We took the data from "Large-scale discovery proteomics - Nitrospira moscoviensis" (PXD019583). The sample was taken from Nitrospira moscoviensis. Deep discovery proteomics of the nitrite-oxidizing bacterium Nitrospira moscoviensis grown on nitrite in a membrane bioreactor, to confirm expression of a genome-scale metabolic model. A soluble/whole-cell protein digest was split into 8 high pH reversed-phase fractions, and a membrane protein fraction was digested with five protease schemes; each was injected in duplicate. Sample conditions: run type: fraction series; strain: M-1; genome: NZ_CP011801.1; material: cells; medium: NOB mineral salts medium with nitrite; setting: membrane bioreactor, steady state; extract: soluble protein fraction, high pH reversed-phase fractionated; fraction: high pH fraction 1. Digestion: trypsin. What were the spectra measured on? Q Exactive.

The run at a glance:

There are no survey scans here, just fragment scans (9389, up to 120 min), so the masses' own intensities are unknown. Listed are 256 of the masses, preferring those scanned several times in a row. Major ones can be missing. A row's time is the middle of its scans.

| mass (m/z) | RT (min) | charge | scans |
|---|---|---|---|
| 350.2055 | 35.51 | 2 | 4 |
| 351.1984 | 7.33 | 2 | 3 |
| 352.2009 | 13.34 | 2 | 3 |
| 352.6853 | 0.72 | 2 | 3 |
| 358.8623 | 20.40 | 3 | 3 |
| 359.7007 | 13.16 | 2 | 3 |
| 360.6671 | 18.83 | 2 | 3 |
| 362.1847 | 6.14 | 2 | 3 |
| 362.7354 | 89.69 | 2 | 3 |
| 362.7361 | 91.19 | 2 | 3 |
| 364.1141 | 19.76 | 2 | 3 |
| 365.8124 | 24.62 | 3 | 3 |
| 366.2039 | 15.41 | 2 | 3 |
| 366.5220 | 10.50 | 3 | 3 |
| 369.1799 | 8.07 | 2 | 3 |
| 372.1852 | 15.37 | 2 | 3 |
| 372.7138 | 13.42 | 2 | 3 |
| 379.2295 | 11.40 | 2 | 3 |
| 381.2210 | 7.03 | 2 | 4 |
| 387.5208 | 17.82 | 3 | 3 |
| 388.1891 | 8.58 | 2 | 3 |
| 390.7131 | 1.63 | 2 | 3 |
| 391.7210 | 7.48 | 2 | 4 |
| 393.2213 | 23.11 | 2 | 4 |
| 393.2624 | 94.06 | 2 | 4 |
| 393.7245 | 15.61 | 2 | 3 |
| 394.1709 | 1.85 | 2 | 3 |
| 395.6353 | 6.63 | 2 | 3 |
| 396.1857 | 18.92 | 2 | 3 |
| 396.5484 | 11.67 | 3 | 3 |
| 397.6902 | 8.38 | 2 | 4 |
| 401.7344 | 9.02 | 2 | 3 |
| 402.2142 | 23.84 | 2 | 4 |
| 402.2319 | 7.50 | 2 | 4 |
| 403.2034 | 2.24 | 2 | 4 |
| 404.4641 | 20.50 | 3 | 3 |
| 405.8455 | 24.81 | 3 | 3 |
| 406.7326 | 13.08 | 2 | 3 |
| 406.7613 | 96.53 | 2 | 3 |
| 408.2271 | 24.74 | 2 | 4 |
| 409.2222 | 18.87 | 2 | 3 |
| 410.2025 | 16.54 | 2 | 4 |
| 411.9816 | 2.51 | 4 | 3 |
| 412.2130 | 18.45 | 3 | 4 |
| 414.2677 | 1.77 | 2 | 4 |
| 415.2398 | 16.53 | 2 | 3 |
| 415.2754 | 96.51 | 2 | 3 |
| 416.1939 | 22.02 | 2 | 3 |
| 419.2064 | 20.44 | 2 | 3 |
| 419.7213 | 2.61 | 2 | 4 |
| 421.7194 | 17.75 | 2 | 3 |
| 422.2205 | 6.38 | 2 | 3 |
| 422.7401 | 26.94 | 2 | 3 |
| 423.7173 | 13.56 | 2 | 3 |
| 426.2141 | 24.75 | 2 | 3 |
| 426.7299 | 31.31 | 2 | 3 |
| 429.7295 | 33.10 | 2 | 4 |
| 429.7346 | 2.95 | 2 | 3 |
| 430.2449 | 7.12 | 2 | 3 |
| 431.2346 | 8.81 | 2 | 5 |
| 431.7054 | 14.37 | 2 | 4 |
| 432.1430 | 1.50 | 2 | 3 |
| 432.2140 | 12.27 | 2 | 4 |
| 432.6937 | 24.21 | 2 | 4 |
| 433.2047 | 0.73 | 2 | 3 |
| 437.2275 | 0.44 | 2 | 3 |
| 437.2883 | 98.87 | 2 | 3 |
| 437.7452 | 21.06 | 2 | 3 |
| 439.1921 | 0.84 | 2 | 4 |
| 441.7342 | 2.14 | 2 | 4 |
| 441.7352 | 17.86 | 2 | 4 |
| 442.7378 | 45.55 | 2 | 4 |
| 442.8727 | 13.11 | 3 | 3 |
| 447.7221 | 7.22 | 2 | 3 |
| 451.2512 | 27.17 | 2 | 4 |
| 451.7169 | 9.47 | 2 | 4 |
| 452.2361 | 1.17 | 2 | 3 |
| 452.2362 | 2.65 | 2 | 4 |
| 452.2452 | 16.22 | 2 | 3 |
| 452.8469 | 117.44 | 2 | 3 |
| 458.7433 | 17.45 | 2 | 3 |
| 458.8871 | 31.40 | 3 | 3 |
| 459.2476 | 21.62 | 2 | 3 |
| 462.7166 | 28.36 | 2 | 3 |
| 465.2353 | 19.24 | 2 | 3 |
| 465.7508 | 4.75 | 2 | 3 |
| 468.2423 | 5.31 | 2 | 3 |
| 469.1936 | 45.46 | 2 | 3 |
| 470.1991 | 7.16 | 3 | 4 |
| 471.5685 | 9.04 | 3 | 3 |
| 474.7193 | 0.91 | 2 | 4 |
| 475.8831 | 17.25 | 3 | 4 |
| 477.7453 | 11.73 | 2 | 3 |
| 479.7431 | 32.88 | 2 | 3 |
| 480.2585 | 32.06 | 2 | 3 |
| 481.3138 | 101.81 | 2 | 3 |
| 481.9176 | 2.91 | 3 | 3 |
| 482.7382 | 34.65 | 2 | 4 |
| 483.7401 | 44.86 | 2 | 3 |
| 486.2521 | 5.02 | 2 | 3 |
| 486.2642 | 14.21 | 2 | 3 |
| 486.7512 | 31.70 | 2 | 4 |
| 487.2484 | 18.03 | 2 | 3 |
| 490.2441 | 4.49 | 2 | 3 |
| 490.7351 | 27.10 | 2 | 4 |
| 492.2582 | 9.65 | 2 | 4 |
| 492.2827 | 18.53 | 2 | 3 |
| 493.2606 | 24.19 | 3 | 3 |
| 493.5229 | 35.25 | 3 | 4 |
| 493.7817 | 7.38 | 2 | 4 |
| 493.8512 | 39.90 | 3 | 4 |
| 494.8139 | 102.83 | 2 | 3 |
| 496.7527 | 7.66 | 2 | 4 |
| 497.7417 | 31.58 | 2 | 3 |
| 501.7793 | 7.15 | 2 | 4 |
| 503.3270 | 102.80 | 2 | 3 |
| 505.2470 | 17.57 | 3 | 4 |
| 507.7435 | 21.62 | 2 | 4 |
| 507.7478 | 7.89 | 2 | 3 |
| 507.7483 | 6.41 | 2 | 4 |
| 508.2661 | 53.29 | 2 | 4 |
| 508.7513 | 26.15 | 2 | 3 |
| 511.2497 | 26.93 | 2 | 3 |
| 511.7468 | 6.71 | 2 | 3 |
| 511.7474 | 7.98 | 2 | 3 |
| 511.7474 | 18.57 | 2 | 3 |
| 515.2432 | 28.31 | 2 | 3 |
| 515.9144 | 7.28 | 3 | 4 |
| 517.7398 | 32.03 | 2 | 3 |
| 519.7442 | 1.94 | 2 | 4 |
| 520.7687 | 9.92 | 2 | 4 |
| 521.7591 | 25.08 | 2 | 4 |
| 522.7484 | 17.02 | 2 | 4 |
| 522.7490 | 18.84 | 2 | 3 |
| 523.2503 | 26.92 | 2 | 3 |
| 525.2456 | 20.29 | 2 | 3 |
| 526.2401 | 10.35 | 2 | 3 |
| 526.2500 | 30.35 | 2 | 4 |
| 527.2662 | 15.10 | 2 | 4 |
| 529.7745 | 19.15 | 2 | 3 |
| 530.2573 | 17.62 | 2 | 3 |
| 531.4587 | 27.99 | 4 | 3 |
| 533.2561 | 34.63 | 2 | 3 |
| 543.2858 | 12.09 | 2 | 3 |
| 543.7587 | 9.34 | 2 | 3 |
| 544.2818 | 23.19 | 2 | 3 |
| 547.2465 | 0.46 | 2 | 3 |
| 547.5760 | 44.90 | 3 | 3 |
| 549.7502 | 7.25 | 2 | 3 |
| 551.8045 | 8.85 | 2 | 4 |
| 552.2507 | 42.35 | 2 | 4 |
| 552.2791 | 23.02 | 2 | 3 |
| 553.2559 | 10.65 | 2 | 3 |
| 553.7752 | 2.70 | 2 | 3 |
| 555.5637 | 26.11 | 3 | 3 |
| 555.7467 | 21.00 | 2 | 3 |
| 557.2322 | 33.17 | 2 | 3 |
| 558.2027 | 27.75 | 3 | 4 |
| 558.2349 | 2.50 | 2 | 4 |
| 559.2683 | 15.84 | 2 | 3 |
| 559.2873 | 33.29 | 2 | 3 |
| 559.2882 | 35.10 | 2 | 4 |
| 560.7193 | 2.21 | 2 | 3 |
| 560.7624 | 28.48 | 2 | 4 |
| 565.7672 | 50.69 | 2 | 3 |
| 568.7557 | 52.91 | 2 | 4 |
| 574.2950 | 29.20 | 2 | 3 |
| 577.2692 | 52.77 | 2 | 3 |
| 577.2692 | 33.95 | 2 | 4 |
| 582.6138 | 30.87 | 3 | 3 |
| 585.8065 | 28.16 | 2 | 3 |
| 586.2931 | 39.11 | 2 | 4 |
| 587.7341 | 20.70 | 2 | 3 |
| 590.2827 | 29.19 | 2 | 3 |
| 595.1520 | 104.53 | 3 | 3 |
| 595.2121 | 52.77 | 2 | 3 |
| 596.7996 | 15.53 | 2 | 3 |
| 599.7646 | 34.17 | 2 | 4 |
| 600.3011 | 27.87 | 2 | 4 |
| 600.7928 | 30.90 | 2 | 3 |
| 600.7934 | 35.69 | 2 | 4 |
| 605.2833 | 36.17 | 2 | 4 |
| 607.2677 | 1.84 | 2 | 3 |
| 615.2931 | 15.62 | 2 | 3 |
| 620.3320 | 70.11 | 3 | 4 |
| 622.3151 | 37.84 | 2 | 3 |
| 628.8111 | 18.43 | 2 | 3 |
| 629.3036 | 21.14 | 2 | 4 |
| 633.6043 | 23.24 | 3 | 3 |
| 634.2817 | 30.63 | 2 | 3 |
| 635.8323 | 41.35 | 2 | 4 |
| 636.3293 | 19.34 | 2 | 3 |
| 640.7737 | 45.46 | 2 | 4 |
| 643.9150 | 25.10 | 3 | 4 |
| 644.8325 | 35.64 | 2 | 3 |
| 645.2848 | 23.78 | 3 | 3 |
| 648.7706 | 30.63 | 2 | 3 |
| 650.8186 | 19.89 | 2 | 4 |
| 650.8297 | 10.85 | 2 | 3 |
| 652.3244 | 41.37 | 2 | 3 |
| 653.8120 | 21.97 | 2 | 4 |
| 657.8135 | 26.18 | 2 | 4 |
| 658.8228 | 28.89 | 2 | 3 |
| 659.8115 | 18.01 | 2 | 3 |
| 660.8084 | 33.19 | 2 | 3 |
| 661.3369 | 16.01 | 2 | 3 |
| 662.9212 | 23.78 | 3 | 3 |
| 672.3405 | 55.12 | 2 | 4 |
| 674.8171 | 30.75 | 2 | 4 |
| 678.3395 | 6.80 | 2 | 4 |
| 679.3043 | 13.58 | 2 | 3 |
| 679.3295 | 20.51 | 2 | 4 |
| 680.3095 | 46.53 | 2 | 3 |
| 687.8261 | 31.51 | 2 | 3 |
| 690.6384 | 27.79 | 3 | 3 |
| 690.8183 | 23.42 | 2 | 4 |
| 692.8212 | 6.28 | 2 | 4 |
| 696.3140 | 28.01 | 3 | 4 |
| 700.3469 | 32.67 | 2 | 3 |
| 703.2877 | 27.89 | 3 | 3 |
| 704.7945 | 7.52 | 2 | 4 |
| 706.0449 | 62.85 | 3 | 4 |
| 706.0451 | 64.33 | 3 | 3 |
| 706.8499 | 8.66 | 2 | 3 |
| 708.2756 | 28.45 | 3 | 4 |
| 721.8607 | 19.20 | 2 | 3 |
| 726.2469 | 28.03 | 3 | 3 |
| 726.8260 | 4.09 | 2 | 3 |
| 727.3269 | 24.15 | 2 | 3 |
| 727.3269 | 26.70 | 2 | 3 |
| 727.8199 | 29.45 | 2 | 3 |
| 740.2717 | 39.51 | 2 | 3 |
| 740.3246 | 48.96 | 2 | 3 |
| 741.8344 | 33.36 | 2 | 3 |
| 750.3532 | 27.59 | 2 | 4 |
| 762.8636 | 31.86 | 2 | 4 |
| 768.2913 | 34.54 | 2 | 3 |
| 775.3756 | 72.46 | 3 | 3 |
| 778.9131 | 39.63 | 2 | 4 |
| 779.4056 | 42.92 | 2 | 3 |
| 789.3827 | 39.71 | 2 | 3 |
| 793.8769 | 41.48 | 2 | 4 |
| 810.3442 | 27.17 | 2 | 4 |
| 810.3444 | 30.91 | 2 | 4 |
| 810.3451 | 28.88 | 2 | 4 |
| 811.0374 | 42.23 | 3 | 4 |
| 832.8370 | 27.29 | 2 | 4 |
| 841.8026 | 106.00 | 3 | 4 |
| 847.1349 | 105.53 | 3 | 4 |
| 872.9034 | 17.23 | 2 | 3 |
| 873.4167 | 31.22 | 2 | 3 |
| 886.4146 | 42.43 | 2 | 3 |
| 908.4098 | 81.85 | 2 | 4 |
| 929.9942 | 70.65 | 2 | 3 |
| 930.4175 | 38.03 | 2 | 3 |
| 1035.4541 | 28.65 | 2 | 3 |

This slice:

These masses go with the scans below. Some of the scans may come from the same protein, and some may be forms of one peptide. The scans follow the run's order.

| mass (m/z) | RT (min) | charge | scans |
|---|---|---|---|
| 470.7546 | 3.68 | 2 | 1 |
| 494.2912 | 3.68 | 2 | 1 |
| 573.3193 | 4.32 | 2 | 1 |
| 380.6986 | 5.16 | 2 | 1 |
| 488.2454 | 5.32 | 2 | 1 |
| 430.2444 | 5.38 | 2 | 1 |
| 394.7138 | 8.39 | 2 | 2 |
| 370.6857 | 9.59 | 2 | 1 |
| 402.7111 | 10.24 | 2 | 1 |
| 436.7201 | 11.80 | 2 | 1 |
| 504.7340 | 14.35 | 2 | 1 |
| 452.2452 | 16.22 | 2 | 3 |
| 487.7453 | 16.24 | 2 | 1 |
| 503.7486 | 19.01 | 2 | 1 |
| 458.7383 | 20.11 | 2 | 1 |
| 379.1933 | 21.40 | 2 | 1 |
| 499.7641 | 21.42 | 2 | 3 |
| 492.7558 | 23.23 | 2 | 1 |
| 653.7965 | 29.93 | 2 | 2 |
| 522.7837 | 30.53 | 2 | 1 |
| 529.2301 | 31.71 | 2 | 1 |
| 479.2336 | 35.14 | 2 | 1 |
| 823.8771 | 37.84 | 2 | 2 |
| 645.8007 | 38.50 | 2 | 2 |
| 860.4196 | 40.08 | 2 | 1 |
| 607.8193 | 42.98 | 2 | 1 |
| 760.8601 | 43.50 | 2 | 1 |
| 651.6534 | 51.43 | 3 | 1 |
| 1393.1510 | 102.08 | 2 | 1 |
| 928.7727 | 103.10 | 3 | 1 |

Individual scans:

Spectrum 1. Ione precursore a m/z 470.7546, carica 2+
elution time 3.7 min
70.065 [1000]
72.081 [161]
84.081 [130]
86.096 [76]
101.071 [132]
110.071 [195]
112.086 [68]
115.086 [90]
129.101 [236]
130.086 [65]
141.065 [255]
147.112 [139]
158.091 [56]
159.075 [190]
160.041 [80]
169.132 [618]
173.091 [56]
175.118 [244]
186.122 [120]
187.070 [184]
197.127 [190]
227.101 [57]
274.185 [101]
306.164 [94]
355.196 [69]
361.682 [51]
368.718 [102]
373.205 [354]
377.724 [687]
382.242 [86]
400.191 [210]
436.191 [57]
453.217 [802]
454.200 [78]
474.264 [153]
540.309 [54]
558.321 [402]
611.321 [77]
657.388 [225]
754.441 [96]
Annotation: 70.065 Imm-P | 72.081 Imm-V | 84.081 Imm-K-NH3 | 129.101 y1-H2O | 130.086 y1-NH3 | 147.112 y1 | 159.075 a2 | 169.132 int. PV-CO | 186.122 int. GK | 187.070 b2 | 197.127 int. PV | 227.101 int. PE | 355.196 y3-H2O | 368.718 y7-H2O^2 | 373.205 y3 | 377.724 y7^2 | 382.242 int. PVGK | 540.309 y5-H2O | 558.321 y5 | 657.388 y6 | 754.441 y7
Top candidate: ADPVGKPEK, probability 99%
Source protein: Putative nitrate ABC transporter, nitrate binding protein NrtA (NITMOv2_1271, A0A0K2GA00)

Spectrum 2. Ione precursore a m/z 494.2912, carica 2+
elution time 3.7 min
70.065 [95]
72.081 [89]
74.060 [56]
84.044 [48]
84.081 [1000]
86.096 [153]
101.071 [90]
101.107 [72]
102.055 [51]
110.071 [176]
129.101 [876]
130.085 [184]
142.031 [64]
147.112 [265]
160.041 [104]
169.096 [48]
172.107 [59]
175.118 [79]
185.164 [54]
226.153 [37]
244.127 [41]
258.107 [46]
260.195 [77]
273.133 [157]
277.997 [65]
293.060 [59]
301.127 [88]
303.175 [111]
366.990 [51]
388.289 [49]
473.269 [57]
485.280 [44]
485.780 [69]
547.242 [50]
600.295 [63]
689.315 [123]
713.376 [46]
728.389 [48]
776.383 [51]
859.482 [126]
Annotation: 72.081 Imm-V | 84.044 Imm-E-H2O | 84.081 Imm-K-NH3 | 86.096 Imm-L/I | 101.107 a1 | 102.055 Imm-E | 129.101 y1-H2O | 130.085 y1-NH3 | 147.112 y1 | 169.096 b2-NH3 | 258.107 int. GAE | 260.195 y2 | 388.289 y3 | 485.780 parent-NH3^2 | 600.295 b6 | 728.389 b7 | 859.482 y8
Top candidate: KGAEVDKLK, probability 99%
Source protein: Small ribosomal subunit protein uS3 (rpsC, A0A0K2G9M2)

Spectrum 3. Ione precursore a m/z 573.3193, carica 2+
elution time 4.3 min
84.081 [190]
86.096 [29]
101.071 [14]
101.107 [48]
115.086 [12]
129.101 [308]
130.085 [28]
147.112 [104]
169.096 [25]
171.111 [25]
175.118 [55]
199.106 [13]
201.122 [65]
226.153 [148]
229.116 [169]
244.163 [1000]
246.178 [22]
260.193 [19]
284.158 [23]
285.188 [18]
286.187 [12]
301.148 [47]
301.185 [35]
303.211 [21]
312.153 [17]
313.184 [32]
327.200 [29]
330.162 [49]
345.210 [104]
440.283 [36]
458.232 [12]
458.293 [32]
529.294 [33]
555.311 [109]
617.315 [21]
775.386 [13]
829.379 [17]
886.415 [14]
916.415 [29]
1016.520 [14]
Annotation: 84.081 Imm-K-NH3 | 86.096 Imm-L/I | 101.071 Imm-Q | 101.107 a1 | 129.101 y1-H2O | 130.085 y1-NH3 | 147.112 y1 | 246.178 y2 | 284.158 b6-H2O^2 | 617.315 y6 | 775.386 y8 | 886.415 y9-NH3 | 1016.520 y10
Top candidate: KLQSAGQGEVK isolated at M+1, probability 90%
Source protein: Uncharacterized protein (NITMOv2_0744, A0A0K2G8B8)

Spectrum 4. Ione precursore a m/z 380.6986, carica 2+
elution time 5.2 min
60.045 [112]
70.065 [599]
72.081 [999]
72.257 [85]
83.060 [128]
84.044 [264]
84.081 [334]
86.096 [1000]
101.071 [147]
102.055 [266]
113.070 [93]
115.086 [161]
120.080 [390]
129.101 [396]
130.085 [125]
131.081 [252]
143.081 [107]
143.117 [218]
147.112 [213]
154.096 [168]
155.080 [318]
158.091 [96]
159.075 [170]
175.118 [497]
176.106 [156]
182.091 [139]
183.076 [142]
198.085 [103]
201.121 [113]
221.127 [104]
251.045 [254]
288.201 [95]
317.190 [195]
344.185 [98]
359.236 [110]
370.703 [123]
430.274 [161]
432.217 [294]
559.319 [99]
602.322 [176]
Annotation: 60.045 Imm-S | 86.096 Imm-L/I | 131.081 a2 | 158.091 y1-NH3 | 159.075 b2 | 175.118 y1 | 198.085 b3-H2O | 317.190 y3 | 432.217 y4 | 602.322 y6
Top candidate: ASGIDAAR, probability 98%
Source protein: Putative Glycosyl transferase group 1 (NITMOv2_3514, A0A0K2GG46)

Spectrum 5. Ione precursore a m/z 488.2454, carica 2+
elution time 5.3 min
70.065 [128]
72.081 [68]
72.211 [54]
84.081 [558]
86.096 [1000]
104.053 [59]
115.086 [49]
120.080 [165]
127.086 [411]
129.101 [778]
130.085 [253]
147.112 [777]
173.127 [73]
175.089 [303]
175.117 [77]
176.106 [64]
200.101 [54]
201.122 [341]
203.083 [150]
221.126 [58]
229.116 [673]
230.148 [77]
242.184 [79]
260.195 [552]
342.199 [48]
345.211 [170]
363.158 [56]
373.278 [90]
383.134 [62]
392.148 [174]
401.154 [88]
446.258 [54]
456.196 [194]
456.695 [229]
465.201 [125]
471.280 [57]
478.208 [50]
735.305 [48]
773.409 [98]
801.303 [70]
Annotation: 70.065 Imm-P | 84.081 Imm-K-NH3 | 104.053 Imm-M | 129.101 y1-H2O | 130.085 y1-NH3 | 147.112 y1 | 175.089 a2 | 203.083 b2 | 230.148 y2-H2O | 345.211 y3 | 446.258 y4 | 773.409 y7
Top candidate: AMAQQTPTK, probability 99%
Source protein: Putative ABC-type transport system, ATPase component (NITMOv2_4056, A0A0K2GHL6)

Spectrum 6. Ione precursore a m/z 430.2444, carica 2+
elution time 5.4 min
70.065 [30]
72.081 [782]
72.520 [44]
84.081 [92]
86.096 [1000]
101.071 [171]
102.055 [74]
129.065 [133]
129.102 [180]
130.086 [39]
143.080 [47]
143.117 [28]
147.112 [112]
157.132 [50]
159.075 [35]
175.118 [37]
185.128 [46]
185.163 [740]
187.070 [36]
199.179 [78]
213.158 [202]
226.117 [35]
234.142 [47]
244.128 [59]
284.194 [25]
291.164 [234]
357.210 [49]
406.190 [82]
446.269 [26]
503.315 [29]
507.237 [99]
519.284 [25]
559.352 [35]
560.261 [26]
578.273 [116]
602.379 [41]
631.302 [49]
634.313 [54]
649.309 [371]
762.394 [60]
Annotation: 72.081 Imm-V | 84.081 Imm-K-NH3 | 86.096 Imm-L/I | 101.071 a2 | 102.055 Imm-E | 129.065 b2 | 129.102 y1-H2O | 130.086 y1-NH3 | 147.112 y1 | 244.128 int. DK | 357.210 y6-H2O^2 | 503.315 y4 | 602.379 y5
Top candidate: GAEVDKLK, probability 95%
Source protein: Small ribosomal subunit protein uS3 (rpsC, A0A0K2G9M2)
Further peaks fit a co-eluting peptide: VLAATDGSK, 2+, precursor 431.23. Ions: 213.158 b2 | 284.194 b3 | 291.164 y3 | 406.190 y4 | 507.237 y5 | 762.394 y8

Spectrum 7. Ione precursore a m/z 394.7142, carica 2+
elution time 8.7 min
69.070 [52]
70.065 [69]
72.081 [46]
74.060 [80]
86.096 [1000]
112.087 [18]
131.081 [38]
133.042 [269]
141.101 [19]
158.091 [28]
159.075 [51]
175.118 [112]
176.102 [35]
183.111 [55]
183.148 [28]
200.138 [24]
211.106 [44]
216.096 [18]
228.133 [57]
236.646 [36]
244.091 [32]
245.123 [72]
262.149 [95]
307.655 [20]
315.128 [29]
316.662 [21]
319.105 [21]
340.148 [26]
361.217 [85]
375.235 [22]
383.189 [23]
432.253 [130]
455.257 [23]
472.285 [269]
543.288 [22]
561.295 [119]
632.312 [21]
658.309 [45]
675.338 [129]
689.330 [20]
Annotation: 72.081 Imm-V | 86.096 Imm-L/I | 112.087 Imm-R-NH3 | 158.091 y1-NH3 | 175.118 y1 | 200.138 a2 | 211.106 b2-NH3 | 216.096 int. NE-CO | 228.133 b2 | 244.091 int. NE | 245.123 y2-NH3 | 262.149 y2 | 315.128 int. NEA | 340.148 b3-NH3 | 361.217 y3 | 432.253 y4 | 543.288 y5-H2O | 561.295 y5 | 658.309 y6-NH3 | 675.338 y6
Top candidate: INEAVSR, probability 99%
Source protein: Uncharacterized protein (NITMOv2_0249, A0A0K2G6W1)

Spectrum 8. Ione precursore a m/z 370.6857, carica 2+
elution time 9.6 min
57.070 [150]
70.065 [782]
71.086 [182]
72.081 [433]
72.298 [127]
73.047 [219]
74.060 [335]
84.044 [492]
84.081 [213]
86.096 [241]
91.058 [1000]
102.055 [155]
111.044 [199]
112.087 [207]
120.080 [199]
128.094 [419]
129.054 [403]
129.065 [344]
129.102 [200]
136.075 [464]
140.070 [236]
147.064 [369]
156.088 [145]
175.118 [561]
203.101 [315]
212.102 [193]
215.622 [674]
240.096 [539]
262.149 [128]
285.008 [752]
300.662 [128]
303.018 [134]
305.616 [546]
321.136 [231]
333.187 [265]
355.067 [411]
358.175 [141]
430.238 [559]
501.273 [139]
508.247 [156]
Annotation: 70.065 Imm-P | 84.044 a1 | 112.087 Imm-R-NH3 | 175.118 y1 | 212.102 a2 | 215.622 y4^2 | 240.096 b2 | 262.149 y2 | 333.187 y3 | 430.238 y4 | 501.273 y5
Top candidate: (-17.03)-QQAPASR, probability 99%
Source protein: Large ribosomal subunit protein uL3 (rplC, A0A0K2G9U3)

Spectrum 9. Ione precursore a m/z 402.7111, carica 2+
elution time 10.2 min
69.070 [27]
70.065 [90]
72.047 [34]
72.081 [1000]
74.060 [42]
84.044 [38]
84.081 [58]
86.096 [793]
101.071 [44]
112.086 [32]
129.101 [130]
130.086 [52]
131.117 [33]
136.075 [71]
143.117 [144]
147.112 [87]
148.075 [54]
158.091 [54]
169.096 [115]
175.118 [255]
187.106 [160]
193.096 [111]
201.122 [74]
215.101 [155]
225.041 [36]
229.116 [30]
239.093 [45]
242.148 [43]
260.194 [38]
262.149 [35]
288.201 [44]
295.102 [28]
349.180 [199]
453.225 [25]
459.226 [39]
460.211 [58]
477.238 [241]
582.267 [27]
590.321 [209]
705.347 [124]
Annotation: 72.081 Imm-V | 84.044 Imm-Q-NH3 | 86.096 Imm-L/I | 101.071 Imm-Q | 112.086 Imm-R-NH3 | 158.091 y1-NH3 | 175.118 y1 | 187.106 a2 | 201.122 int. DI-CO | 215.101 b2 | 229.116 int. DI | 242.148 int. IQ | 262.149 y2 | 349.180 y3 | 459.226 y4-H2O | 460.211 y4-NH3 | 477.238 y4 | 590.321 y5 | 705.347 y6
Top candidate: VDIQSSR, probability 99%
Source protein: Putative UDP-glucose 4-epimerase (NITMOv2_4165, A0A0K2GHX0)

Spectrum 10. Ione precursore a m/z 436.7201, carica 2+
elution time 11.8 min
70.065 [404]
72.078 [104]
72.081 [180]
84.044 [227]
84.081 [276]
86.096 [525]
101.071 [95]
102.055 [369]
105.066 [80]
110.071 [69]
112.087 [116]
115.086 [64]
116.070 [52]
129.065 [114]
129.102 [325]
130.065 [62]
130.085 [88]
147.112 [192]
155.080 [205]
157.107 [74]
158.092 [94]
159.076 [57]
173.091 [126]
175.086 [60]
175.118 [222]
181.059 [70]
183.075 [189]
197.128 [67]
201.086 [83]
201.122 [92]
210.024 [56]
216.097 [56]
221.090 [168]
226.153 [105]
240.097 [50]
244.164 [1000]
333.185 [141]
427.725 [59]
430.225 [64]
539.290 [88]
Annotation: 70.065 Imm-P | 84.044 Imm-E-H2O | 84.081 Imm-K-NH3 | 86.096 Imm-L/I | 102.055 a1 | 129.102 y1-H2O | 130.085 y1-NH3 | 147.112 y1 | 173.091 a2 | 183.075 b2-H2O | 201.086 b2 | 226.153 y2-H2O | 244.164 y2 | 430.225 y4
Top candidate: EAELADPK, probability 98%
Source protein: Putative ABC-type transport system, ATPase component (NITMOv2_4056, A0A0K2GHL6)

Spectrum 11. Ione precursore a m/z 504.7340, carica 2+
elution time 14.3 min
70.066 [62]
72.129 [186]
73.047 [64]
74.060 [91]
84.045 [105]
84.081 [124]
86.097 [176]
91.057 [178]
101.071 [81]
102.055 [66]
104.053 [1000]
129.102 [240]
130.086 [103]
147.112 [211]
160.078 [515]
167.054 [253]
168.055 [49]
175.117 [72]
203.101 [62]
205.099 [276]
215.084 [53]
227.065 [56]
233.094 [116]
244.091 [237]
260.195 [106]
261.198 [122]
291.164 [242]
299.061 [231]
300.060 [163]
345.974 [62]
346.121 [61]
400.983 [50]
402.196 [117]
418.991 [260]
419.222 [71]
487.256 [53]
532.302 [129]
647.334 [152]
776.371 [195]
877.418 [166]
Annotation: 74.060 Imm-T | 84.045 Imm-E-H2O | 84.081 Imm-K-NH3 | 86.097 Imm-L/I | 101.071 Imm-Q | 102.055 Imm-E | 104.053 Imm-M | 129.102 y1-H2O | 130.086 y1-NH3 | 147.112 y1 | 205.099 a2 | 215.084 b2-H2O | 233.094 b2 | 291.164 y3 | 346.121 int. TED | 402.196 y4-NH3 | 419.222 y4 | 532.302 y5 | 647.334 y6 | 776.371 y7 | 877.418 y8
Top candidate: MTEDLQGSK, probability 99%
Source protein: histidine kinase (NITMOv2_1112, A0A0K2G9B4)

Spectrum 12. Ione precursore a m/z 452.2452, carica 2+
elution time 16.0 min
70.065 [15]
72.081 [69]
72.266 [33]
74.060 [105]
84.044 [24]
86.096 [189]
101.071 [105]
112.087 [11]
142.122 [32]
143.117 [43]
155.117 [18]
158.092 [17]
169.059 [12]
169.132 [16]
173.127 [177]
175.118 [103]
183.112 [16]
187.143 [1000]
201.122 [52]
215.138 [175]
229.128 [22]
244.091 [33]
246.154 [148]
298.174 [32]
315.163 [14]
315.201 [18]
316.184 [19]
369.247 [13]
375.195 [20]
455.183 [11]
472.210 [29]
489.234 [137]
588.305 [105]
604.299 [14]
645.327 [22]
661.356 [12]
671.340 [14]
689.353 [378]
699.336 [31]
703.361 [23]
Annotation: 72.081 Imm-V | 74.060 a1 | 84.044 Imm-E-H2O | 86.096 Imm-L/I | 112.087 Imm-R-NH3 | 158.092 y1-NH3 | 173.127 int. TV-CO | 175.118 y1 | 183.112 int. TV-H2O | 187.143 a2 | 201.122 int. TV | 215.138 b2 | 229.128 y2-NH3 | 244.091 int. NE | 246.154 y2 | 298.174 b3-H2O | 315.163 int. TVN | 316.184 b3 | 375.195 y3 | 472.210 y4-NH3 | 489.234 y4 | 588.305 y5 | 671.340 y6-H2O | 689.353 y6
Top candidate: TLTVNEAR, probability 99%
Source protein: Putative RNA-binding protein RbpA (rbpA, A0A0K2GGK5)

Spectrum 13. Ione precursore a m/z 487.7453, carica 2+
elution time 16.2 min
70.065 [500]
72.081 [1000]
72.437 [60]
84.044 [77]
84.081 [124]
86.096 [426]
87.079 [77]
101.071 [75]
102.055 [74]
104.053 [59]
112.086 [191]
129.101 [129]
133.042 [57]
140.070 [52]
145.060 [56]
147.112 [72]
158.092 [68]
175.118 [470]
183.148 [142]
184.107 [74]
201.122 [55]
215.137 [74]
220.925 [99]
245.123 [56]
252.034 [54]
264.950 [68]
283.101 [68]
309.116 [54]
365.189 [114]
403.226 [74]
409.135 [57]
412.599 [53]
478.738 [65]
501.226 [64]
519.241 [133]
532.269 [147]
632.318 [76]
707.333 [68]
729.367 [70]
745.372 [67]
Annotation: 72.081 Imm-V | 84.044 Imm-E-H2O | 86.096 Imm-L/I | 101.071 a1 | 102.055 Imm-E | 112.086 Imm-R-NH3 | 158.092 y1-NH3 | 175.118 y1 | 403.226 y3 | 478.738 parent-H2O^2 | 532.269 y4 | 745.372 y6
Top candidate: QTNVELDR, probability 95%
Source protein: histidine kinase (NITMOv2_1112, A0A0K2G9B4)

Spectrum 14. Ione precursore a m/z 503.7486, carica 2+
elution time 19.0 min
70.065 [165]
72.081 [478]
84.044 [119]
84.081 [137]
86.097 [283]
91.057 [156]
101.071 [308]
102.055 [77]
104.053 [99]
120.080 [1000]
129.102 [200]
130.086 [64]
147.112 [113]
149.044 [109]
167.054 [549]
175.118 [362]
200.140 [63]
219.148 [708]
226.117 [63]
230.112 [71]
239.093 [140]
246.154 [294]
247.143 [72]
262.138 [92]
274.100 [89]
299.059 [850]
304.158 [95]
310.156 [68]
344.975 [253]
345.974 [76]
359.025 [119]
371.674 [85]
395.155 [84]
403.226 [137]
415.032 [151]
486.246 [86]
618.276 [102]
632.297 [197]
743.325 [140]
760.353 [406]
Annotation: 72.081 Imm-V | 84.044 Imm-E-H2O | 101.071 Imm-Q | 102.055 Imm-E | 120.080 Imm-F | 175.118 y1 | 219.148 a2 | 247.143 b2 | 304.158 y2 | 371.674 y6-H2O^2 | 403.226 y3 | 632.297 y5 | 743.325 y6-NH3 | 760.353 y6
Top candidate: FVQNDVER, probability 99%
Source protein: DUF4340 domain-containing protein (NITMOv2_1172, A0A0K2G9H5)

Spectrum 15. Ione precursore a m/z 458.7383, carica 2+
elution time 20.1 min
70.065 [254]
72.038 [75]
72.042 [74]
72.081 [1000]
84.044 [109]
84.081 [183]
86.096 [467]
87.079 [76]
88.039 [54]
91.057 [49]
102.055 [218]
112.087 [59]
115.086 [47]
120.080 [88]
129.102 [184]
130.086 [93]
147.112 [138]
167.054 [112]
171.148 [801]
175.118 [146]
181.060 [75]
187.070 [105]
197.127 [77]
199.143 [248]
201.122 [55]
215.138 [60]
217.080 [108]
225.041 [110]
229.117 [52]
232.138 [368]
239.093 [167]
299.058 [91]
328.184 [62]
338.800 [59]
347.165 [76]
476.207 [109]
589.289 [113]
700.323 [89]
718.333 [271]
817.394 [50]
Annotation: 72.081 Imm-V | 84.044 Imm-E-H2O | 86.096 Imm-L/I | 88.039 Imm-D | 102.055 Imm-E | 112.087 Imm-R-NH3 | 171.148 a2 | 175.118 y1 | 199.143 b2 | 201.122 int. VE-CO | 229.117 int. VE | 232.138 y2 | 328.184 b3 | 347.165 y3 | 476.207 y4 | 589.289 y5 | 700.323 y6-H2O | 718.333 y6 | 817.394 y7
Top candidate: VVEIEDGR, probability 99%
Source protein: Putative ABC-type transport system, ATPase component (NITMOv2_4056, A0A0K2GHL6)

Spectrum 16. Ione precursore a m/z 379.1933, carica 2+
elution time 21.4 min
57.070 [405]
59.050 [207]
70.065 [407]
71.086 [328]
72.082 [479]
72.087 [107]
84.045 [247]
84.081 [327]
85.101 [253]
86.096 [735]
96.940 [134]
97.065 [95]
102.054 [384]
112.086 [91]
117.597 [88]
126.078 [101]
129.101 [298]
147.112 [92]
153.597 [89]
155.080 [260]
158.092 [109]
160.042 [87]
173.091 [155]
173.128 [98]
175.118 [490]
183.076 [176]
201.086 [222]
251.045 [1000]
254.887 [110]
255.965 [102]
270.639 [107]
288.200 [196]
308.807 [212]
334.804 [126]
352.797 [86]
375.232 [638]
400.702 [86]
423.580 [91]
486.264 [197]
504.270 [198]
Annotation: 84.045 a1 | 86.096 Imm-L/I | 102.054 Imm-E | 112.086 Imm-R-NH3 | 155.080 a2 | 158.092 y1-NH3 | 175.118 y1 | 183.076 b2 | 288.200 y2 | 375.232 y3 | 486.264 y4-H2O | 504.270 y4
Top candidate: (-17.03)-QAAESIR, probability 85% / something else, probability 15%
Source protein: Uncharacterized protein (NITMOv2_0744, A0A0K2G8B8)

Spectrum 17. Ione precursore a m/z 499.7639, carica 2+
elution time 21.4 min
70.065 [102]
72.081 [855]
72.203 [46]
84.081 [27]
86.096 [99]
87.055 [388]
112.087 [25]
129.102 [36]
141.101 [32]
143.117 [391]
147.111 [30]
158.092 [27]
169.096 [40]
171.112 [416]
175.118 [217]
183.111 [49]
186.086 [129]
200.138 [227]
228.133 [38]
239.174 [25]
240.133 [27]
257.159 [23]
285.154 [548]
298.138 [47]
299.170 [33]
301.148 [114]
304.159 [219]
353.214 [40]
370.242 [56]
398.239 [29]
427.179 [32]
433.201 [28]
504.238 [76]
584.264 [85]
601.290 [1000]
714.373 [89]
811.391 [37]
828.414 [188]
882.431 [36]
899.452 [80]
Annotation: 70.065 Imm-P | 72.081 Imm-V | 86.096 Imm-L/I | 87.055 Imm-N | 112.087 Imm-R-NH3 | 141.101 int. PA-CO | 143.117 a2 | 158.092 y1-NH3 | 169.096 int. PA | 171.112 b2 | 175.118 y1 | 186.086 int. AN | 200.138 int. NL-CO | 228.133 int. NL | 257.159 a3 | 285.154 b3 | 298.138 int. PAE | 299.170 int. ANL | 301.148 y5^2 | 304.159 y2 | 370.242 a4 | 398.239 b4 | 427.179 int. PAEE | 433.201 y3 | 504.238 y4 | 584.264 y5-NH3 | 601.290 y5 | 714.373 y6 | 811.391 y7-NH3 | 828.414 y7 | 882.431 y8-NH3 | 899.452 y8
Top candidate: VANLPAEER, probability 99%
Source protein: DUF4340 domain-containing protein (NITMOv2_1172, A0A0K2G9H5)

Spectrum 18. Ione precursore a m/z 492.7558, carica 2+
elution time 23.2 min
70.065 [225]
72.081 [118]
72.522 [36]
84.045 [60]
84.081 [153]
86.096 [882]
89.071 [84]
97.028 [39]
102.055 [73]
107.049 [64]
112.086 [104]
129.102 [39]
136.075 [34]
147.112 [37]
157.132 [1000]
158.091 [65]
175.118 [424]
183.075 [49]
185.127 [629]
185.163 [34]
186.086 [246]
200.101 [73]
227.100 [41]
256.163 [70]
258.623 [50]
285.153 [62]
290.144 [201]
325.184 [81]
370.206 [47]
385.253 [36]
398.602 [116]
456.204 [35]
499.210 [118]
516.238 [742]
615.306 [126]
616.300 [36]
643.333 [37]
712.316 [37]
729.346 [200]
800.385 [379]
Annotation: 70.065 Imm-P | 72.081 Imm-V | 84.045 Imm-E-H2O | 86.096 Imm-L/I | 102.055 Imm-E | 112.086 Imm-R-NH3 | 157.132 a2 | 158.091 y1-NH3 | 175.118 y1 | 185.127 b2 | 186.086 int. AN | 227.100 int. PE | 256.163 b3 | 258.623 y4^2 | 285.153 int. ANV | 290.144 y2 | 370.206 b4 | 499.210 y4-NH3 | 516.238 y4 | 615.306 y5 | 712.316 y6-NH3 | 729.346 y6 | 800.385 y7
Top candidate: ALANVPEDR, probability 99%
Source protein: Uncharacterized protein (NITMOv2_0744, A0A0K2G8B8)

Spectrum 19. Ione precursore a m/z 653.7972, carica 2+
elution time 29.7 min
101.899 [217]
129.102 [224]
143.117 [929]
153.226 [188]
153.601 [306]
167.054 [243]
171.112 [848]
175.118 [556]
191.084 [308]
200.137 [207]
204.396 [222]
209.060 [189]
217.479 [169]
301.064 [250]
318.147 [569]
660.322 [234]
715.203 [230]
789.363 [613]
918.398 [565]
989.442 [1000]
Annotation: 143.117 a2 | 171.112 b2 | 175.118 y1 | 318.147 b3 | 660.322 y5 | 789.363 y6 | 918.398 y7 | 989.442 y8
Top candidate: GIM(+15.99)AEEEEVQR, probability 99%
Source protein: Uncharacterized protein (NITMOv2_3166, A0A0K2GF28)

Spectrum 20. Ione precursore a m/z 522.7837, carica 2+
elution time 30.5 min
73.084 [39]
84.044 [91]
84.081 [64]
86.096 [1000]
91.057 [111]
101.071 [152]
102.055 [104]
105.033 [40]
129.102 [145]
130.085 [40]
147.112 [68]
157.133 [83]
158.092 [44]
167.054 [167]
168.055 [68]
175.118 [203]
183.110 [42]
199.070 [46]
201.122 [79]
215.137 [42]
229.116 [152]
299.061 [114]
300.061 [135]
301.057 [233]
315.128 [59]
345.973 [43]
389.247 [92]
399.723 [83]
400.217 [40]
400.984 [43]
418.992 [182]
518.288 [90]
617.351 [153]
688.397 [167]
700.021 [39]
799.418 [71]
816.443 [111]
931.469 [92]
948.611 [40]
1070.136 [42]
Annotation: 84.044 Imm-E-H2O | 86.096 Imm-L/I | 101.071 Imm-Q | 102.055 Imm-E | 158.092 y1-NH3 | 175.118 y1 | 201.122 a2 | 215.137 int. TL | 229.116 b2 | 315.128 int. DQA | 389.247 y3 | 399.723 y7-H2O^2 | 400.217 y7-NH3^2 | 518.288 y4 | 617.351 y5 | 688.397 y6 | 799.418 y7-NH3 | 816.443 y7 | 931.469 y8
Top candidate: IDQAVETLR, probability 99%
Source protein: Nuclear transport factor 2 family protein (NITMOv2_4187, A0A0K2GIX1)

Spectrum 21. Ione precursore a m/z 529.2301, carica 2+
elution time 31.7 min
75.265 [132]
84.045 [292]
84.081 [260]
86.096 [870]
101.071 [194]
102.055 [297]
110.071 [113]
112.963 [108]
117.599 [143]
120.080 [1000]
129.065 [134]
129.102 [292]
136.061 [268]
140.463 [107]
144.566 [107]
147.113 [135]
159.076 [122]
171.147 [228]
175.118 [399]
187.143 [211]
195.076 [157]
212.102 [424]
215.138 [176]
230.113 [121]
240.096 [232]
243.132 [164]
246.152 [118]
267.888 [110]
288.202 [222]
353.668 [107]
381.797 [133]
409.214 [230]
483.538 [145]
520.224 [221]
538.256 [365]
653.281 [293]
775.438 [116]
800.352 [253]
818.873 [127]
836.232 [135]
Annotation: 84.045 Imm-E-H2O | 101.071 a1 | 102.055 Imm-E | 120.080 Imm-F | 175.118 y1 | 230.113 a2 | 240.096 b2-H2O | 246.152 y2 | 409.214 y3 | 520.224 parent-H2O^2 | 538.256 y4 | 653.281 y5 | 800.352 y6
Top candidate: QEFDEYAR, probability 99%
Source protein: Putative SAM-dependent methyltransferase (NITMOv2_3376, A0A0K2GFN0)

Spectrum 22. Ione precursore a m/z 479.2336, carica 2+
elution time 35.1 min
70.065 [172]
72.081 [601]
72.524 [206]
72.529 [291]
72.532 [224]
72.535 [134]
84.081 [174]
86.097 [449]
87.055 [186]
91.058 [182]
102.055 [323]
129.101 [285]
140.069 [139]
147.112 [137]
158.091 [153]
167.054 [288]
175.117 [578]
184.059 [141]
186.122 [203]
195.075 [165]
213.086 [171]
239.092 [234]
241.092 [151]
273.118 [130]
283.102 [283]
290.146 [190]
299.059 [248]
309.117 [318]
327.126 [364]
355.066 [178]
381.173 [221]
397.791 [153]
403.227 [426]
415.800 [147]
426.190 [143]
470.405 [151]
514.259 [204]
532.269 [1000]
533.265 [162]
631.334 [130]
Against scan 13, this peptide measures about 17.02 Da lighter. Shared peaks include scan 13's y1, y3 and y4.
Annotation: 72.081 Imm-V | 86.097 Imm-L/I | 87.055 Imm-N | 102.055 Imm-E | 158.091 y1-NH3 | 175.117 y1 | 195.075 b2-H2O | 213.086 b2 | 273.118 y2-NH3 | 290.146 y2 | 309.117 b3-H2O | 327.126 b3 | 403.227 y3 | 426.190 b4 | 514.259 y4-H2O | 532.269 y4 | 631.334 y5
Top candidate: (-17.03)-QTNVELDR, probability 99%
Source protein: histidine kinase (NITMOv2_1112, A0A0K2G9B4)

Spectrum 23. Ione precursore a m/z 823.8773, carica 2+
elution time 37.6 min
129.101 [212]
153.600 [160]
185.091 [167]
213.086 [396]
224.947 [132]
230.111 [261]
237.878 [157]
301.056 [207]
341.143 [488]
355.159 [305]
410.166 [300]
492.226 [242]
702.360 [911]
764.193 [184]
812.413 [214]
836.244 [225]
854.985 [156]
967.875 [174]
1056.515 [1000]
Annotation: 129.101 y1-H2O | 185.091 a2 | 213.086 b2 | 341.143 b3 | 355.159 int. PEQ | 410.166 b4-H2O | 492.226 y4 | 702.360 y6 | 812.413 y7-H2O | 1056.515 y9
Top candidate: PDQSYPEQPLSEEK, probability 90%
Source protein: Lasso RiPP family leader peptide-containing protein (NITMOv2_2454, A0A0K2GE38)

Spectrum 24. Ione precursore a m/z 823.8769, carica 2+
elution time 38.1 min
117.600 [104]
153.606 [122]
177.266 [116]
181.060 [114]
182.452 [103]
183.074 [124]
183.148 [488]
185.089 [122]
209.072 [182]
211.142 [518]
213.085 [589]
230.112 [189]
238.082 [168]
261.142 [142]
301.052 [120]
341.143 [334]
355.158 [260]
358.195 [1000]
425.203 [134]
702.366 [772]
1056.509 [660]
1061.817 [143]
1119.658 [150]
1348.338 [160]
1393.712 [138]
The same precursor as scan 23 and at about the same time. Recurring here: that scan's b2, b3, y6 and y9.
Annotation: 185.089 a2 | 213.085 b2 | 341.143 b3 | 702.366 y6 | 1056.509 y9
Top candidate: PDQSYPEQPLSEEK, probability 90%
Source protein: Lasso RiPP family leader peptide-containing protein (NITMOv2_2454, A0A0K2GE38)

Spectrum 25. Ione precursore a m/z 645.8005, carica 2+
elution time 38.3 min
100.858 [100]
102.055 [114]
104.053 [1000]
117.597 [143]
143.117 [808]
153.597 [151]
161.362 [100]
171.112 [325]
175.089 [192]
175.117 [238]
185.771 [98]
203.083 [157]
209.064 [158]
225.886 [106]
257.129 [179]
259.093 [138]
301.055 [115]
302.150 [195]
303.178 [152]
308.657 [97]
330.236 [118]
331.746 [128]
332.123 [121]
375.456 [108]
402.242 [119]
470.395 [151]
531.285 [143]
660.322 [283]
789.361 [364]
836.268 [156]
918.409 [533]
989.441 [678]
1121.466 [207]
Compared with scan 19, this peptide measures about 15.99 Da lighter. Recurring here: that scan's b2, y1, y5, y6, y7 and y8. Shifted by that mass: that scan's b3 to 302.150.
Annotation: 102.055 Imm-E | 104.053 Imm-M | 143.117 a2 | 171.112 b2 | 175.089 int. MA-CO | 175.117 y1 | 203.083 int. MA | 302.150 b3 | 303.178 y2 | 332.123 int. MAE | 402.242 y3 | 531.285 y4 | 660.322 y5 | 789.361 y6 | 918.409 y7 | 989.441 y8
Top candidate: GIMAEEEEVQR, probability 99%
Source protein: Uncharacterized protein (NITMOv2_3166, A0A0K2GF28)

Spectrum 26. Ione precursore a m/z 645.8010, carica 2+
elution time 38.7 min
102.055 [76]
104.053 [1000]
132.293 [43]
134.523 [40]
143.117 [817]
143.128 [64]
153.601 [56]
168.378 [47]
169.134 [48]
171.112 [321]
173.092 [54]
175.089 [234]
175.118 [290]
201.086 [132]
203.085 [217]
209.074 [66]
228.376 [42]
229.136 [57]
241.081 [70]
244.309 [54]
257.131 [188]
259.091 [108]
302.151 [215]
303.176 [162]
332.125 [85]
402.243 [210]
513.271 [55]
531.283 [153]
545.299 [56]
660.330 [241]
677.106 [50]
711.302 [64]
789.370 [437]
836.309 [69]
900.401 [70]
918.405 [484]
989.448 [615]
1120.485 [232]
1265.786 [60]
Same precursor as scan 25 and at about the same time. The peaks in common include scan 25's y1, y2, y3, y4, y5, y6, y7 and y8.
Annotation: 102.055 Imm-E | 104.053 Imm-M | 143.117 a2 | 171.112 b2 | 173.092 int. AE-CO | 175.089 int. MA-CO | 175.118 y1 | 201.086 int. AE | 203.085 int. MA | 241.081 int. EE-H2O | 259.091 int. EE | 302.151 b3 | 303.176 y2 | 332.125 int. MAE | 402.243 y3 | 513.271 y4-H2O | 531.283 y4 | 660.330 y5 | 789.370 y6 | 900.401 y7-H2O | 918.405 y7 | 989.448 y8 | 1120.485 y9
Top candidate: GIMAEEEEVQR, probability 99%
Source protein: Uncharacterized protein (NITMOv2_3166, A0A0K2GF28)

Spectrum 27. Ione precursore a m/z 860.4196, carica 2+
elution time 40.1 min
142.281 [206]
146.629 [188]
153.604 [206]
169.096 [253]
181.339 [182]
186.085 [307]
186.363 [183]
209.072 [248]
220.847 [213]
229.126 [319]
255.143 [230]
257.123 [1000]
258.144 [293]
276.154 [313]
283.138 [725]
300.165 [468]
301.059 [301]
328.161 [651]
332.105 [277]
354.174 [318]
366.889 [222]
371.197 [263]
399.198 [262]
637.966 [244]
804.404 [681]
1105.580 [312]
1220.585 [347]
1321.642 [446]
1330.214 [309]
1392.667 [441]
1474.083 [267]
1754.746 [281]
Annotation: 186.085 int. AGG | 229.126 a4 | 257.123 b4 | 258.144 y2-H2O | 276.154 y2 | 300.165 a5 | 328.161 b5 | 399.198 b6 | 804.404 y8 | 1105.580 y11 | 1220.585 y12 | 1321.642 y13 | 1392.667 y14
Top candidate: AAGGAATDTSLGSEAAIEK, probability 90%
Source protein: Putative nitrate ABC transporter, nitrate binding protein NrtA (NITMOv2_1271, A0A0K2GA00)

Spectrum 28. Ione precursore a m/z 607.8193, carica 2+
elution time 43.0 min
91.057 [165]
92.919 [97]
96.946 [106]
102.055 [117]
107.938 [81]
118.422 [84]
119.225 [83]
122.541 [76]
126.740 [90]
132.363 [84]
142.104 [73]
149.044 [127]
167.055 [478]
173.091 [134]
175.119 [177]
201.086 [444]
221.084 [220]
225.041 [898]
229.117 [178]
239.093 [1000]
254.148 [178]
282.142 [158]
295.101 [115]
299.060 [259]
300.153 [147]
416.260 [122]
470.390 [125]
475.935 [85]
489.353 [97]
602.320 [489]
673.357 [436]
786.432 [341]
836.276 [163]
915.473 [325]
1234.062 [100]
Annotation: 102.055 a1 | 173.091 a2 | 175.119 y1 | 201.086 b2 | 282.142 b3-H2O | 300.153 b3 | 416.260 y4 | 602.320 y6 | 673.357 y7 | 786.432 y8 | 915.473 y9
Top candidate: EAVELAGEGIAR, probability 99%
Source protein: Uncharacterized protein (NITMOv2_0744, A0A0K2G8B8)

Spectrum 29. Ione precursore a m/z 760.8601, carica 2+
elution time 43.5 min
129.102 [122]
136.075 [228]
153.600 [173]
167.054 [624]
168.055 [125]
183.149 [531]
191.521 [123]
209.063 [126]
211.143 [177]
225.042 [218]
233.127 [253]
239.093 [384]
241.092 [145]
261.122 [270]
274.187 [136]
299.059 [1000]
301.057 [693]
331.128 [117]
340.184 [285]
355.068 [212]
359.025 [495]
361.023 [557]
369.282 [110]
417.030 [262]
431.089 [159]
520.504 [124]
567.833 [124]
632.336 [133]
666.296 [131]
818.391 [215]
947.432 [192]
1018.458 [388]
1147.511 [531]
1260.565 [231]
Annotation: 136.075 Imm-Y | 233.127 a2 | 261.122 b2 | 274.187 y2 | 340.184 int. PIE | 632.336 y5 | 818.391 y7 | 947.432 y8 | 1018.458 y9 | 1147.511 y10
Top candidate: YPIEAEADQTEVR, probability 99%
Source protein: DUF4340 domain-containing protein (NITMOv2_1172, A0A0K2G9H5)

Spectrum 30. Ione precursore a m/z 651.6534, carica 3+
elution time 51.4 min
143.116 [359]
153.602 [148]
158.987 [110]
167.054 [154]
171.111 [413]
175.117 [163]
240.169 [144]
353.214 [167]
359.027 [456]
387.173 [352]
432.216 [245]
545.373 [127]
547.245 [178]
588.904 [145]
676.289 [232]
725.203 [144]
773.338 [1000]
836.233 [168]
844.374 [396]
Annotation: 143.116 a2 | 171.111 b2 | 175.117 y1 | 353.214 b4-H2O | 387.173 y6^2 | 432.216 y3 | 547.245 y4 | 676.289 y5 | 773.338 y6 | 844.374 y7
Top candidate: AVVTVADEGPGIAPEDQER, probability 90%
Source protein: histidine kinase (NITMOv2_1112, A0A0K2G9B4)

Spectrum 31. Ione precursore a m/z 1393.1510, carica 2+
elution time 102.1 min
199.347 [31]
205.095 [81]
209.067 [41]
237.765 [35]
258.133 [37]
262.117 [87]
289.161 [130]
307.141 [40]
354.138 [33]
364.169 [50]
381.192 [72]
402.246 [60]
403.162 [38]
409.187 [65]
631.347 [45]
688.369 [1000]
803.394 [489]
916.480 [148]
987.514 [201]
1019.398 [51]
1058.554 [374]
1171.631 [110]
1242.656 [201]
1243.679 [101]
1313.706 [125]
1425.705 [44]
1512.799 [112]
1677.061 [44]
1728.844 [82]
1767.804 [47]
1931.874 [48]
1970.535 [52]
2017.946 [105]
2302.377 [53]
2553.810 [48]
Annotation: 205.095 b2 | 262.117 b3 | 289.161 y3 | 381.192 a4 | 402.246 y4 | 409.187 b4 | 631.347 y6 | 688.369 y7 | 803.394 y8 | 916.480 y9 | 987.514 y10 | 1058.554 y11 | 1171.631 y12 | 1242.656 y13 | 1313.706 y14 | 1512.799 y16 | 2017.946 y21
Top candidate: GFGFVEMSSDSEAQAAIAALN(+0.98)GTQLGGR, probability 99%
Source protein: Putative RNA-binding protein RbpA (rbpA, A0A0K2GGK5)

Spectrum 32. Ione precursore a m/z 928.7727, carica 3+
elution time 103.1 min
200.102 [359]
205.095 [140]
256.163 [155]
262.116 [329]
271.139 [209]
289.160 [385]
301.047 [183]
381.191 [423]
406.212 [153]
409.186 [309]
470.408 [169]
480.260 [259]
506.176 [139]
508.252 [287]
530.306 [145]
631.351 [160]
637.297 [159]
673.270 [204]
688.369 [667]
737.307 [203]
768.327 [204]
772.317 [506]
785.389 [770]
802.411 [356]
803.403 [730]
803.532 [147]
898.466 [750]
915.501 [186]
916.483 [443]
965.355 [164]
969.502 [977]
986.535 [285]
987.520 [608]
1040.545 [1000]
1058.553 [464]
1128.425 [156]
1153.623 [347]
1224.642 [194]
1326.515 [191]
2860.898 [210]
Relative to scan 31, the neutral mass is about 0.99 Da lighter. The peaks in common include that scan's b2, b3, b4, y3, y6 and y7. Moved by the same mass: that scan's y8 to 802.411, y9 to 915.501, y10 to 986.535.
Annotation: 200.102 int. AQ | 205.095 b2 | 256.163 int. AAI | 262.116 b3 | 271.139 int. AQA | 289.160 y3 | 381.191 a4 | 409.186 b4 | 480.260 a5 | 508.252 b5 | 530.306 y5 | 631.351 y6 | 637.297 b6 | 688.369 y7 | 768.327 b7 | 785.389 y8-NH3 | 802.411 y8 | 898.466 y9-NH3 | 915.501 y9 | 969.502 y10-NH3 | 986.535 y10 | 1040.545 y11-NH3 | 1153.623 y12-NH3 | 1224.642 y13-NH3 | 1326.515 b13-H2O
Top candidate: GFGFVEMSSDSEAQAAIAALNGTQLGGR, probability 90%
Source protein: Putative RNA-binding protein RbpA (rbpA, A0A0K2GGK5)

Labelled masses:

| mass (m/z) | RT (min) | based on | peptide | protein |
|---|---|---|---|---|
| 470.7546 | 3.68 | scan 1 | ADPVGKPEK | Putative nitrate ABC transporter, nitrate binding protein NrtA (A0A0K2GA00) |
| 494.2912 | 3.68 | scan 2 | KGAEVDKLK | rpsC |
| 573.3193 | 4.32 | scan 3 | KLQSAGQGEVK isolated at M+1 | Uncharacterized protein (A0A0K2G8B8) |
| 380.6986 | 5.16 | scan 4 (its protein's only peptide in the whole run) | ASGIDAAR | Putative Glycosyl transferase group 1 (A0A0K2GG46) (rests on one peptide) |
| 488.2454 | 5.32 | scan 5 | AMAQQTPTK | Putative ABC-type transport system, ATPase component (A0A0K2GHL6) |
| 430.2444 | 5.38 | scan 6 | GAEVDKLK | rpsC |
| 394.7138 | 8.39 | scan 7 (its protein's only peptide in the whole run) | INEAVSR | Uncharacterized protein (A0A0K2G6W1) (rests on one peptide) |
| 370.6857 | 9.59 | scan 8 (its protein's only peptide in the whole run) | (-17.03)-QQAPASR | rplC (rests on one peptide) |
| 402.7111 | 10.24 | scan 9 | VDIQSSR | Putative UDP-glucose 4-epimerase (A0A0K2GHX0) |
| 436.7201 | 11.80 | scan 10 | EAELADPK | Putative ABC-type transport system, ATPase component (A0A0K2GHL6) |
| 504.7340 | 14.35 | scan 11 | MTEDLQGSK | histidine kinase (A0A0K2G9B4) |
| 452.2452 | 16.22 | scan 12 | TLTVNEAR | rbpA |
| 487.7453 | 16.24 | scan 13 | QTNVELDR | histidine kinase (A0A0K2G9B4) |
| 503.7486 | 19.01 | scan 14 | FVQNDVER | DUF4340 domain-containing protein (A0A0K2G9H5) |
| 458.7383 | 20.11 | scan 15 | VVEIEDGR | Putative ABC-type transport system, ATPase component (A0A0K2GHL6) |
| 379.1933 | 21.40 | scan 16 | (-17.03)-QAAESIR | Uncharacterized protein (A0A0K2G8B8) |
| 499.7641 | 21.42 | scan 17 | VANLPAEER | DUF4340 domain-containing protein (A0A0K2G9H5) |
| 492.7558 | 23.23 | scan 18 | ALANVPEDR | Uncharacterized protein (A0A0K2G8B8) |
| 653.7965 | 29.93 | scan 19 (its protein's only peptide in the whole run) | GIM(+15.99)AEEEEVQR | Uncharacterized protein (A0A0K2GF28) (rests on one peptide) |
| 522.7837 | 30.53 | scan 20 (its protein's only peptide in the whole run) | IDQAVETLR | Nuclear transport factor 2 family protein (A0A0K2GIX1) (rests on one peptide) |
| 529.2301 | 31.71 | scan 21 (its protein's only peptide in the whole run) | QEFDEYAR | Putative SAM-dependent methyltransferase (A0A0K2GFN0) (rests on one peptide) |
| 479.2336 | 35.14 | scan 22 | (-17.03)-QTNVELDR | histidine kinase (A0A0K2G9B4) |
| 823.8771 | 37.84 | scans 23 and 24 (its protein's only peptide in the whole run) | PDQSYPEQPLSEEK | Lasso RiPP family leader peptide-containing protein (A0A0K2GE38) (rests on one peptide) |
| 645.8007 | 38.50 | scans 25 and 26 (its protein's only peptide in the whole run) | GIMAEEEEVQR | Uncharacterized protein (A0A0K2GF28) (rests on one peptide) |
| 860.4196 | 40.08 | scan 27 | AAGGAATDTSLGSEAAIEK | Putative nitrate ABC transporter, nitrate binding protein NrtA (A0A0K2GA00) |
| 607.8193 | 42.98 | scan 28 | EAVELAGEGIAR | Uncharacterized protein (A0A0K2G8B8) |
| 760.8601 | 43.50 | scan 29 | YPIEAEADQTEVR | DUF4340 domain-containing protein (A0A0K2G9H5) |
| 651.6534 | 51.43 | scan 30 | AVVTVADEGPGIAPEDQER | histidine kinase (A0A0K2G9B4) |
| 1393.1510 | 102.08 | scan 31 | GFGFVEMSSDSEAQAAIAALN(+0.98)GTQLGGR | rbpA |
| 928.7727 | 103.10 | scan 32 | GFGFVEMSSDSEAQAAIAALNGTQLGGR | rbpA |

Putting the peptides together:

- Scans 1 and 27: 2 peptides of Putative nitrate ABC transporter, nitrate binding protein NrtA (NITMOv2_1271, A0A0K2GA00). These scans cover residues 28-46 and 94-102 of its 458 residues.
- Scans 2 and 6: 2 peptides of Small ribosomal subunit protein uS3 (rpsC, A0A0K2G9M2). These scans cover residues 79-87 of its 223 residues.
- Scans 3, 16, 18 and 28: 4 peptides of Uncharacterized protein (NITMOv2_0744, A0A0K2G8B8). These scans cover residues 152-162, 179-197 and 424-432 of its 666 residues.
- Scans 5, 10 and 15: 3 peptides of Putative ABC-type transport system, ATPase component (NITMOv2_4056, A0A0K2GHL6). These scans cover residues 463-470, 513-521 and 559-566 of its 613 residues.
- Scans 11, 13, 22 and 30: 3 peptides of histidine kinase (NITMOv2_1112, A0A0K2G9B4). These scans cover residues 400-408, 420-427 and 702-720 of its 769 residues.
- Scans 12, 31 and 32: 2 peptides of Putative RNA-binding protein RbpA (rbpA, A0A0K2GGK5). These scans cover residues 45-80 of its 99 residues.
- Scans 14, 17 and 29: 3 peptides of DUF4340 domain-containing protein (NITMOv2_1172, A0A0K2G9H5). These scans cover residues 180-187, 215-227 and 369-377 of its 457 residues.